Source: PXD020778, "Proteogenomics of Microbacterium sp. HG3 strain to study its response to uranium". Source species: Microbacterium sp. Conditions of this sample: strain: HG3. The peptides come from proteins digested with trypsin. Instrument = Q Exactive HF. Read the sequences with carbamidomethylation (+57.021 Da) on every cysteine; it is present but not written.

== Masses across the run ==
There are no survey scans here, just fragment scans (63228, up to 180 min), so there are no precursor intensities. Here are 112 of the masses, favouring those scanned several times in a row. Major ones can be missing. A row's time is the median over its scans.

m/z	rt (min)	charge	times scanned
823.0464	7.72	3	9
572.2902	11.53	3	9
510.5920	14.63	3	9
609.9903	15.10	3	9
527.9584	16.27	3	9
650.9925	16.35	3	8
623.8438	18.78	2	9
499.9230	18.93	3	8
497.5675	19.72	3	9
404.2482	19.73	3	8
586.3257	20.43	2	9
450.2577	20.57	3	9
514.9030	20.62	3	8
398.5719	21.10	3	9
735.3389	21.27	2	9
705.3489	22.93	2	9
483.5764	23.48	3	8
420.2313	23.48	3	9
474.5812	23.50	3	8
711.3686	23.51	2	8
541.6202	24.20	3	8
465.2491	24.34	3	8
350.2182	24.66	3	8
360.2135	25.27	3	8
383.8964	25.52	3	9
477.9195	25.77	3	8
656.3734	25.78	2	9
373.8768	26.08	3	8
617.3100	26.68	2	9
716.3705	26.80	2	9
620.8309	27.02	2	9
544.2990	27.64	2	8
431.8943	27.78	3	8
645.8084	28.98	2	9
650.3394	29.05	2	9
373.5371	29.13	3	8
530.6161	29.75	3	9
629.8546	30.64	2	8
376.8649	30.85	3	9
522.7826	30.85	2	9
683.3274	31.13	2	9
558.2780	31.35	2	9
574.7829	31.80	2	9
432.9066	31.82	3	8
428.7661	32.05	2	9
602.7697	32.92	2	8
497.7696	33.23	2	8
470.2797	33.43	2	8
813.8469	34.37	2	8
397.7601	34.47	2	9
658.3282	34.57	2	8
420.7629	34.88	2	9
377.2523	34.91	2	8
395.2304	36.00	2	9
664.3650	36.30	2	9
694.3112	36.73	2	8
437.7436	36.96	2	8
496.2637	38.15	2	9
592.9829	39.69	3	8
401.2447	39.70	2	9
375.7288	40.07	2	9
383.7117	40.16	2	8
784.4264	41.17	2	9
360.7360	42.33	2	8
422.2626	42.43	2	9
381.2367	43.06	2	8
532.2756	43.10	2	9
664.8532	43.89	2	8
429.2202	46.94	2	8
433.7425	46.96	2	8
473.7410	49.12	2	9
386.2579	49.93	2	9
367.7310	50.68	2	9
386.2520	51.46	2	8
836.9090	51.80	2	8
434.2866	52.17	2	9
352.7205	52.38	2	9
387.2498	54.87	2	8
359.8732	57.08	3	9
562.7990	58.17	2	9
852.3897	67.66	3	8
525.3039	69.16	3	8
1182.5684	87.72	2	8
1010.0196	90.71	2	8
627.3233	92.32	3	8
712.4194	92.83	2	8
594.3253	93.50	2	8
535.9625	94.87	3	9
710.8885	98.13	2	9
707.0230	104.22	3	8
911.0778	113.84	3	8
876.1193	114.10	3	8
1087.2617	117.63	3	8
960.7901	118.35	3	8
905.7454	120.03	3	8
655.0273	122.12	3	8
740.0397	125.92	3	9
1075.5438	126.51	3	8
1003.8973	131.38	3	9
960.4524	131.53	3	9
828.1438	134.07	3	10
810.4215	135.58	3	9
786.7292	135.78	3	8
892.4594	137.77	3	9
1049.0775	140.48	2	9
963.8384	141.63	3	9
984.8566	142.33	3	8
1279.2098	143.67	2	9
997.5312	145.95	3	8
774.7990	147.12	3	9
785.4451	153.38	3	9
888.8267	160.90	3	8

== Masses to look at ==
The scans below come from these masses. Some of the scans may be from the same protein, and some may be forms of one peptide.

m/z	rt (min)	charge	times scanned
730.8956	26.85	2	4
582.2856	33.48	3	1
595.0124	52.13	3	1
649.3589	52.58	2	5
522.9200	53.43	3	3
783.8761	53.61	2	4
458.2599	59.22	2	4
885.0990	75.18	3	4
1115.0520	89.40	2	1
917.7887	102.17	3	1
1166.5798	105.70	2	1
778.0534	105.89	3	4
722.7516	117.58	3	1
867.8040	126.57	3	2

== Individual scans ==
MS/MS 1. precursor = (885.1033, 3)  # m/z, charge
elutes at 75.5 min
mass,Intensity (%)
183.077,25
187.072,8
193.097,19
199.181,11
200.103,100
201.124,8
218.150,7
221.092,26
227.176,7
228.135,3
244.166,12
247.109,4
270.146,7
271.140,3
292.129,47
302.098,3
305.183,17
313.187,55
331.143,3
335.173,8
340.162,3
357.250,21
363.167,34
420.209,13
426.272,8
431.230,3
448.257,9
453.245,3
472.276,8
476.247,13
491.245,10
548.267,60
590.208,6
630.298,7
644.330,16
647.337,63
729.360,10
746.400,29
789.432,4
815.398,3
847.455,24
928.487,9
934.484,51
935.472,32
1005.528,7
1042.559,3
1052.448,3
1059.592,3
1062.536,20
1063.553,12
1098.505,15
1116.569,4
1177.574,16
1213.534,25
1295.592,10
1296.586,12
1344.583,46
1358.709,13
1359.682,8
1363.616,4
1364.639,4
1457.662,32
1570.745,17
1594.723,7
Assigned peaks: 187.07 -> int. GE, 193.10 -> a2, 199.18 -> int. II-CO, 201.12 -> y2-NH3, 218.15 -> y2, 221.09 -> b2, 227.18 -> int. II, 228.14 -> int. VGA, 271.14 -> int. GNV, 292.13 -> b3, 302.10 -> int. GED, 305.18 -> y3, 313.19 -> int. AAIG, 335.17 -> a4, 363.17 -> b4, 420.21 -> y4, 448.26 -> a5, 476.25 -> b5, 491.25 -> y5, 548.27 -> y6, 630.30 -> b7-NH3, 647.34 -> y7, 729.36 -> b8-NH3, 746.40 -> y8, 815.40 -> b9-H2O, 847.46 -> y9, 928.49 -> b10-H2O, 934.48 -> y10, 1005.53 -> y11, 1042.56 -> b11-NH3, 1059.59 -> b11, 1062.54 -> y12, 1177.57 -> y13, 1363.62 -> y15, 1594.72 -> y18
Peptide call: GYAAIGNVSIIGSSGEDGASTVVGADSAK
Confidence in the match: confident

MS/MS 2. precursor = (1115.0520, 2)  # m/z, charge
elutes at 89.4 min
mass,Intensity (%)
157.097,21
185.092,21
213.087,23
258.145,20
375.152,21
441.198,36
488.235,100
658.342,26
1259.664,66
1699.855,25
Assigned peaks: 157.10 -> b2, 185.09 -> int. DP-CO, 213.09 -> int. DP, 258.15 -> b3, 375.15 -> int. TTGD, 441.20 -> int. DPDI, 488.24 -> y4, 658.34 -> y6
Peptide call: GVTTGDPDIDPNLLYGLPDEK
Confidence in the match: tentative

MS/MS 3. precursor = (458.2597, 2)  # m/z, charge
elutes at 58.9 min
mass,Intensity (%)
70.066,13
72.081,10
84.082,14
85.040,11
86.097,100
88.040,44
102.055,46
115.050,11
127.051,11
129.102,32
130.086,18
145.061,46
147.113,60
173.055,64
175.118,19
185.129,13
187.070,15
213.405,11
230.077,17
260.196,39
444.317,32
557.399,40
Assigned peaks: 84.08 -> imm(K-NH3), 86.10 -> imm(L/I), 88.04 -> a1, 102.06 -> imm(E), 115.05 -> int. GG, 129.10 -> y1-H2O, 130.09 -> y1-NH3, 145.06 -> a2, 147.11 -> y1, 173.06 -> b2, 185.13 -> int. LA, 187.07 -> int. GE, 230.08 -> b3, 260.20 -> y2, 444.32 -> y4, 557.40 -> y5
Peptide call: DGGELALLK
Confidence in the match: confident
Source protein: Ribosomal RNA small subunit methyltransferase G (rsmG, A0AAD3ZXN4, Microbacterium maritypicum)

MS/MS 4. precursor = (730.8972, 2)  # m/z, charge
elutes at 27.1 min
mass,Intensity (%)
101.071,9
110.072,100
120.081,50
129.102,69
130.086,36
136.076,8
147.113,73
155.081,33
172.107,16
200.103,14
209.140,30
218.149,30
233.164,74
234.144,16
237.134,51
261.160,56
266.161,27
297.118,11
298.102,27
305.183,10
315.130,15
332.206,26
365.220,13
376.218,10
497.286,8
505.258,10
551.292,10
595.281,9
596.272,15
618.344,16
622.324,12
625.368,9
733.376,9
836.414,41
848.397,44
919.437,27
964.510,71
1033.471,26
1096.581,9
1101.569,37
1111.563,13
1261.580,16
Assigned peaks: 110.07 -> imm(H), 120.08 -> imm(F), 129.10 -> y1-H2O, 130.09 -> y1-NH3, 147.11 -> y1, 209.14 -> int. VH-CO, 218.15 -> y2, 233.16 -> a2, 237.13 -> int. VH, 261.16 -> b2, 266.16 -> int. HK, 365.22 -> y3, 497.29 -> b4, 622.32 -> y6, 836.41 -> y8, 964.51 -> y9, 1096.58 -> b10, 1101.57 -> y10
Peptide call: FIVHKDVAGEFAK
Confidence in the match: confident
Source protein: NAD-dependent succinate-semialdehyde dehydrogenase (NMQ05_14295, A0ACD4B3R4, Microbacterium maritypicum)

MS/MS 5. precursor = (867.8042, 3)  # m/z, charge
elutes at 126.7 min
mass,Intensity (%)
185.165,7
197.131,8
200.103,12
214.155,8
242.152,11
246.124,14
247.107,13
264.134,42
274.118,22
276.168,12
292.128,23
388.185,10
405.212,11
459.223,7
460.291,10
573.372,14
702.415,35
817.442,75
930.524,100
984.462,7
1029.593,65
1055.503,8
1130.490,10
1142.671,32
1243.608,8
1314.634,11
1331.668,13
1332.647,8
Assigned peaks: 200.10 -> int. AQ, 214.16 -> int. QL-CO, 242.15 -> int. QL, 264.13 -> a2, 274.12 -> b2-H2O, 276.17 -> y2, 292.13 -> b2, 388.19 -> b3-NH3, 405.21 -> b3, 459.22 -> b4-NH3, 460.29 -> y4, 573.37 -> y5, 702.42 -> y6, 817.44 -> y7, 930.52 -> y8, 1029.59 -> y9, 1142.67 -> y10, 1243.61 -> b11-NH3, 1314.63 -> b12-NH3, 1331.67 -> b12
Peptide call: QYLALGDRDDLAQLVLDELALTR
Confidence in the match: confident

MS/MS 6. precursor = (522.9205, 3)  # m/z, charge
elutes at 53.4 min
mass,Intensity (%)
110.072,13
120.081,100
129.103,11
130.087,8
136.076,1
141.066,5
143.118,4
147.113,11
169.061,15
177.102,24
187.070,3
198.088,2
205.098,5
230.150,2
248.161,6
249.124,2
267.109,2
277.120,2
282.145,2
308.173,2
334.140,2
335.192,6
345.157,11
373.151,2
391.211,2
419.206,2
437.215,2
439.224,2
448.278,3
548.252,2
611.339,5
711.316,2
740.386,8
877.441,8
Assigned peaks: 110.07 -> imm(H), 120.08 -> imm(F), 129.10 -> y1-H2O, 130.09 -> y1-NH3, 136.08 -> imm(Y), 147.11 -> y1, 169.06 -> b2-H2O, 177.10 -> int. GF-CO, 187.07 -> b2, 205.10 -> int. GF, 230.15 -> y2-H2O, 248.16 -> y2, 249.12 -> int. FE-CO, 267.11 -> int. HE, 277.12 -> int. FE, 308.17 -> int. GIH, 334.14 -> int. GFE, 335.19 -> y3, 373.15 -> b4-H2O, 437.22 -> int. EGIH, 439.22 -> y7++, 448.28 -> y4, 611.34 -> y5, 740.39 -> y6, 877.44 -> y7
Peptide call: EGGFEGIHEYLSTK
Confidence in the match: confident
Source protein: NAD-dependent succinate-semialdehyde dehydrogenase (NMQ05_14295, A0ACD4B3R4, Microbacterium maritypicum)

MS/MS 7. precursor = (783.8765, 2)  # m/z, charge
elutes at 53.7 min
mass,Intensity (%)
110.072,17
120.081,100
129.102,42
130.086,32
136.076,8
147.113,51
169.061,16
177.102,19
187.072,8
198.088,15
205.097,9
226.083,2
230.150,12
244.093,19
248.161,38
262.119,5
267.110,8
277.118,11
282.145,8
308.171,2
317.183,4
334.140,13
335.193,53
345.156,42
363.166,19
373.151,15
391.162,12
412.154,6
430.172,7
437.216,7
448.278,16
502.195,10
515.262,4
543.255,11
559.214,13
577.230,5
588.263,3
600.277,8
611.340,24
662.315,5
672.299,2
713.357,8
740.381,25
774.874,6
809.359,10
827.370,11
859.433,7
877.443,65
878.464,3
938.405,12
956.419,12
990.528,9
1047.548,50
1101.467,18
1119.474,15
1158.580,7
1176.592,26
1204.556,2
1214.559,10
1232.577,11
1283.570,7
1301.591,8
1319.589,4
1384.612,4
Same neutral mass as scan 6, in a different charge state and at about the same time. Recurring here: scan 6's b2, y1, y2, y3, y4, y5, y6 and y7.
Assigned peaks: 110.07 -> imm(H), 120.08 -> imm(F), 129.10 -> y1-H2O, 130.09 -> y1-NH3, 136.08 -> imm(Y), 147.11 -> y1, 169.06 -> b2-H2O, 177.10 -> int. GF-CO, 187.07 -> b2, 205.10 -> int. GF, 226.08 -> b3-H2O, 230.15 -> y2-H2O, 244.09 -> b3, 248.16 -> y2, 262.12 -> int. GGF, 267.11 -> int. HE, 277.12 -> int. FE, 308.17 -> int. GIH, 317.18 -> y3-H2O, 334.14 -> int. GFE, 335.19 -> y3, 363.17 -> a4, 373.15 -> b4-H2O, 391.16 -> b4, 430.17 -> int. HEY, 437.22 -> int. EGIH, 448.28 -> y4, 502.20 -> b5-H2O, 543.26 -> int. IHEY, 559.21 -> b6-H2O, 577.23 -> b6, 611.34 -> y5, 672.30 -> b7-H2O, 740.38 -> y6, 774.87 -> precursor-H2O++, 809.36 -> b8-H2O, 827.37 -> b8, 859.43 -> y7-H2O, 877.44 -> y7, 938.41 -> b9-H2O, 956.42 -> b9, 990.53 -> y8, 1047.55 -> y9, 1101.47 -> b10-H2O, 1119.47 -> b10, 1158.58 -> y10-H2O, 1176.59 -> y10, 1214.56 -> b11-H2O, 1301.59 -> b12-H2O, 1319.59 -> b12
Peptide call: EGGFEGIHEYLSTK
Confidence in the match: confident
Source protein: NAD-dependent succinate-semialdehyde dehydrogenase (NMQ05_14295, A0ACD4B3R4, Microbacterium maritypicum)

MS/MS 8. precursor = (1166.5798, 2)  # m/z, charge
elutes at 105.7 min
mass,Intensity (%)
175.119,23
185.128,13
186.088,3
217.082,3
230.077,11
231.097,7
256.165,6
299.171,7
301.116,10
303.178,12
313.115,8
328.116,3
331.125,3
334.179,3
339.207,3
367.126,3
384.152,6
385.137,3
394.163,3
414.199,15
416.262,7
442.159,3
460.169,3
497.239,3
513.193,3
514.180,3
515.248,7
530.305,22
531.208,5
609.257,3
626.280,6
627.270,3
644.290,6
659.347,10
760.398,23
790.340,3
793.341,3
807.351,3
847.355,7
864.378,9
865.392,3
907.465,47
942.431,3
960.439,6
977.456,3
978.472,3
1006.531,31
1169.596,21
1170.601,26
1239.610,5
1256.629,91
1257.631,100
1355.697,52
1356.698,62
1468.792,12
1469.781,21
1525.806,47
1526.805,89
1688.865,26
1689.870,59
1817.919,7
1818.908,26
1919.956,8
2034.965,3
Assigned peaks: 175.12 -> y1, 185.13 -> b2, 186.09 -> int. AN, 217.08 -> int. DT, 230.08 -> int. ND, 231.10 -> int. TE, 299.17 -> b3, 301.12 -> int. AND, 303.18 -> y2, 313.12 -> int. NDT-H2O, 331.13 -> int. NDT, 334.18 -> int. YGL, 394.16 -> int. TEY, 414.20 -> b4, 416.26 -> y3, 460.17 -> int. NDTE, 497.24 -> b5-H2O, 515.25 -> b5, 530.31 -> y4, 626.28 -> b6-H2O, 644.29 -> b6, 659.35 -> y5, 760.40 -> y6, 807.35 -> b7, 847.36 -> b8-NH3, 864.38 -> b8, 907.47 -> y7, 960.44 -> b9-NH3, 977.46 -> b9, 1006.53 -> y8, 1169.60 -> y9, 1170.60 -> y9 iso1, 1239.61 -> y10-NH3, 1256.63 -> y10, 1257.63 -> y10 iso1, 1355.70 -> y11, 1356.70 -> y11 iso1, 1468.79 -> y12, 1525.81 -> y13, 1688.87 -> y14, 1817.92 -> y15
Peptide call: LANDTEYGLVSYVFTENLQR
Confidence in the match: confident
Source protein: NAD-dependent succinate-semialdehyde dehydrogenase (NMQ05_14295, A0ACD4B3R4, Microbacterium maritypicum)

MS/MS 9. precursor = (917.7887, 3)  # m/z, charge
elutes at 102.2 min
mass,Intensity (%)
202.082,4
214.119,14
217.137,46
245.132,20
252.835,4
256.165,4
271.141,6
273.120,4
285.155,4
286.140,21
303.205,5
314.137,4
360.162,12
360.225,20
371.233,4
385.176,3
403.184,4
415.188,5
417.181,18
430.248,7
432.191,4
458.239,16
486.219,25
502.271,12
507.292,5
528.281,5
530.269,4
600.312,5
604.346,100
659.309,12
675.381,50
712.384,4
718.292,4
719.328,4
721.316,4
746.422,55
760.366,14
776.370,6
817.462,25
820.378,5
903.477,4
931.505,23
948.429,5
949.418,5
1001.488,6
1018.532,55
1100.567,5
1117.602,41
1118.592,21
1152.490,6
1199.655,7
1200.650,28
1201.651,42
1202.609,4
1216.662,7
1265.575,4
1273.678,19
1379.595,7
Assigned peaks: 202.08 -> int. SN, 214.12 -> int. NV, 217.14 -> a2, 245.13 -> b2, 256.17 -> int. VGV, 271.14 -> int. NVG, 273.12 -> int. SNA, 285.16 -> int. GLN, 286.14 -> int. IDG, 303.21 -> y3, 360.16 -> b3, 360.23 -> y4, 417.18 -> b4, 432.19 -> int. M[Oxidation]GLN, 458.24 -> int. PFGGV, 502.27 -> a5, 507.29 -> y5, 530.27 -> b5, 604.35 -> y6, 659.31 -> b6, 675.38 -> y7, 746.42 -> y8, 760.37 -> b7, 817.46 -> y9, 931.51 -> y10, 948.43 -> b9, 1001.49 -> y11-NH3, 1018.53 -> y11, 1100.57 -> y12-NH3, 1117.60 -> y12, 1152.49 -> b11, 1199.66 -> y13-NH3, 1216.66 -> y13, 1265.58 -> b12, 1273.68 -> y14, 1379.60 -> b13
Peptide call: MIDGLETGMM[Oxidation]GLNVGVVSNAAAPFGGVK
Confidence in the match: leaning
Not ruled out: MIDGLETGM[Oxidation]MGLNVGVVSNAAAPFGGVK [doubtful]
Too few site-determining ions to place the modification firmly.
Source protein: NAD-dependent succinate-semialdehyde dehydrogenase (NMQ05_14295, A0ACD4B3R4, Microbacterium maritypicum)

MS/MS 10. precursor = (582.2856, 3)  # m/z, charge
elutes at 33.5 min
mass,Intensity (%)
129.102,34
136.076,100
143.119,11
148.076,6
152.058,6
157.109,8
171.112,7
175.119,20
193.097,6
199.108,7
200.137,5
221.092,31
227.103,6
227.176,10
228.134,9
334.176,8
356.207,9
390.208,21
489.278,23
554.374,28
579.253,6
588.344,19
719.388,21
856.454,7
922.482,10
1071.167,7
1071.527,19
Assigned peaks: 136.08 -> imm(Y), 143.12 -> int. GI-CO, 157.11 -> y1-H2O, 171.11 -> int. GI, 175.12 -> y1, 193.10 -> a2, 199.11 -> int. PE-CO, 200.14 -> int. IN-CO, 221.09 -> b2, 227.10 -> int. PE, 228.13 -> int. IN, 334.18 -> b3, 390.21 -> y3, 489.28 -> y4, 579.25 -> b11++, 588.34 -> y5, 719.39 -> y6, 856.45 -> y7, 1071.53 -> y10
Peptide call: YGINPEGTGHMVVSQR
Confidence in the match: confident
Source protein: NAD-dependent succinate-semialdehyde dehydrogenase (NMQ05_14295, A0ACD4B3R4, Microbacterium maritypicum)

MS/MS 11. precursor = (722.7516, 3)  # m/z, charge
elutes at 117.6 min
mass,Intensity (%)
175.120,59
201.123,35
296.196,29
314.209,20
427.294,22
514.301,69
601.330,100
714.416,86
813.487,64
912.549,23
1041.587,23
Assigned peaks: 175.12 -> y1, 201.12 -> b2, 296.20 -> b3-H2O, 314.21 -> b3, 427.29 -> b4, 514.30 -> y4, 601.33 -> y5, 714.42 -> y6, 813.49 -> y7, 912.55 -> y8, 1041.59 -> y9
Peptide call: VTLLLDQTQLEVVLSPIER
Confidence in the match: confident
Source protein: Uncharacterized protein (MLI01_23430, A0A4Y4B6Q4, Microbacterium maritypicum)

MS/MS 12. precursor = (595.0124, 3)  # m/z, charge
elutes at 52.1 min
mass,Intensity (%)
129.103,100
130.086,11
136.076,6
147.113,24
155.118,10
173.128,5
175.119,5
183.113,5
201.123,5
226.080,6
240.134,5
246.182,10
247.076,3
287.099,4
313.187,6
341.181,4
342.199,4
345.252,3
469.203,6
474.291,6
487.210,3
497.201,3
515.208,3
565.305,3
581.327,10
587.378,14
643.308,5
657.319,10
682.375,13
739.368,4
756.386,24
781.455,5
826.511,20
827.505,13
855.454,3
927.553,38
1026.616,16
Assigned peaks: -
Peptide call: unknown

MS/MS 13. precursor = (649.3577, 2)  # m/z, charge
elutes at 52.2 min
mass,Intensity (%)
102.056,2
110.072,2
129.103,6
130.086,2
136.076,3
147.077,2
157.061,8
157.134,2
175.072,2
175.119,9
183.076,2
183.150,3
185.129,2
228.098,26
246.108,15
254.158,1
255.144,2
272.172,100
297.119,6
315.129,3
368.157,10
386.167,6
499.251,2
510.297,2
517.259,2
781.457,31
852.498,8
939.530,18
Assigned peaks: 147.08 -> a2, 157.06 -> b2-H2O, 157.13 -> int. AL-CO, 175.07 -> b2, 175.12 -> y1, 185.13 -> int. AL, 228.10 -> b3-H2O, 246.11 -> b3, 255.14 -> y2-NH3, 272.17 -> y2, 499.25 -> b6-H2O, 510.30 -> int. PIIAD, 517.26 -> b6, 781.46 -> y7, 852.50 -> y8, 939.53 -> y9
Peptide call: SSALSAPIIADPR
Confidence in the match: confident
Source protein: NAD-dependent succinate-semialdehyde dehydrogenase (NMQ05_14295, A0ACD4B3R4, Microbacterium maritypicum)

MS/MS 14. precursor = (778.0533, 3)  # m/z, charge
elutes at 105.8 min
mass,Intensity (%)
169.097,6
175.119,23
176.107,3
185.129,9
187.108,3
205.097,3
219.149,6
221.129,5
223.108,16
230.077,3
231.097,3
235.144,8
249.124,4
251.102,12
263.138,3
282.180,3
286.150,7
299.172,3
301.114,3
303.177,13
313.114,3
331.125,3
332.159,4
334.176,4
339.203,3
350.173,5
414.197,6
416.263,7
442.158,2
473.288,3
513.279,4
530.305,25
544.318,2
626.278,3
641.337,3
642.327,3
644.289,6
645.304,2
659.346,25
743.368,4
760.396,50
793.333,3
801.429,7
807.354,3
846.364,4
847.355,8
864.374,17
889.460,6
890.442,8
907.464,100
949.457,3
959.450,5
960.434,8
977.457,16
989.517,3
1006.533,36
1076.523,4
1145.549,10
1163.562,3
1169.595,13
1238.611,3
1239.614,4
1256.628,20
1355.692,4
The same neutral mass as scan 8, at another charge and at about the same time. Shared peaks include that scan's y4, y5, y6, y7, y8, y9, y10 and y11.
Assigned peaks: 169.10 -> int. VS-H2O, 175.12 -> y1, 185.13 -> b2, 187.11 -> int. VS, 221.13 -> int. FT-CO, 223.11 -> int. SY-CO, 230.08 -> int. ND, 231.10 -> int. TE, 235.14 -> int. YV-CO, 249.12 -> int. FT, 251.10 -> int. SY, 263.14 -> int. YV, 286.15 -> y2-NH3, 299.17 -> b3, 301.11 -> int. AND, 303.18 -> y2, 313.11 -> int. NDT-H2O, 331.13 -> int. NDT, 332.16 -> int. VSY-H2O, 334.18 -> int. YGL, 350.17 -> int. VSY, 414.20 -> b4, 416.26 -> y3, 513.28 -> y4-NH3, 530.31 -> y4, 626.28 -> b6-H2O, 641.34 -> y5-H2O, 642.33 -> y5-NH3, 644.29 -> b6, 659.35 -> y5, 743.37 -> y6-NH3, 760.40 -> y6, 807.35 -> b7, 846.36 -> b8-H2O, 847.36 -> b8-NH3, 864.37 -> b8, 889.46 -> y7-H2O, 890.44 -> y7-NH3, 907.46 -> y7, 949.46 -> a9, 959.45 -> b9-H2O, 960.43 -> b9-NH3, 977.46 -> b9, 1006.53 -> y8, 1076.52 -> b10, 1145.55 -> b11-H2O, 1163.56 -> b11, 1169.60 -> y9, 1238.61 -> y10-H2O, 1239.61 -> y10-H2O iso1, 1256.63 -> y10, 1355.69 -> y11
Peptide call: LANDTEYGLVSYVFTENLQR
Confidence in the match: confident
Source protein: NAD-dependent succinate-semialdehyde dehydrogenase (NMQ05_14295, A0ACD4B3R4, Microbacterium maritypicum)

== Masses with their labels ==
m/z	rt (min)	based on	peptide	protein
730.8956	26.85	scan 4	FIVHKDVAGEFAK	NAD-dependent succinate-semialdehyde dehydrogenase (A0ACD4B3R4)
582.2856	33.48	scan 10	YGINPEGTGHMVVSQR	NAD-dependent succinate-semialdehyde dehydrogenase (A0ACD4B3R4)
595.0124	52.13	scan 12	not assigned	-
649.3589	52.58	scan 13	SSALSAPIIADPR	NAD-dependent succinate-semialdehyde dehydrogenase (A0ACD4B3R4)
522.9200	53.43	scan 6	EGGFEGIHEYLSTK	NAD-dependent succinate-semialdehyde dehydrogenase (A0ACD4B3R4)
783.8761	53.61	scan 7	EGGFEGIHEYLSTK	NAD-dependent succinate-semialdehyde dehydrogenase (A0ACD4B3R4)
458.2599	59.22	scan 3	DGGELALLK	rsmG
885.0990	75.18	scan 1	GYAAIGNVSIIGSSGEDGASTVVGADSAK	-
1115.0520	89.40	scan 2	GVTTGDPDIDPNLLYGLPDEK (uncertain)	-
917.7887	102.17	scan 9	MIDGLETGMM[Oxidation]GLNVGVVSNAAAPFGGVK (site uncertain)	NAD-dependent succinate-semialdehyde dehydrogenase (A0ACD4B3R4)
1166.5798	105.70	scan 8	LANDTEYGLVSYVFTENLQR	NAD-dependent succinate-semialdehyde dehydrogenase (A0ACD4B3R4)
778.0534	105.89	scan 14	LANDTEYGLVSYVFTENLQR	NAD-dependent succinate-semialdehyde dehydrogenase (A0ACD4B3R4)
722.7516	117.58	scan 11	VTLLLDQTQLEVVLSPIER	Uncharacterized protein (A0A4Y4B6Q4)
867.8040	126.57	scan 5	QYLALGDRDDLAQLVLDELALTR	-

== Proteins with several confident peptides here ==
- Scans 4, 6, 7, 8, 9, 10, 13 and 14: 6 peptides of NAD-dependent succinate-semialdehyde dehydrogenase (NMQ05_14295, A0ACD4B3R4, Microbacterium maritypicum). These scans cover residues 134-149, 218-230, 300-312, 411-430, 434-461 and 468-481 of its 488 residues.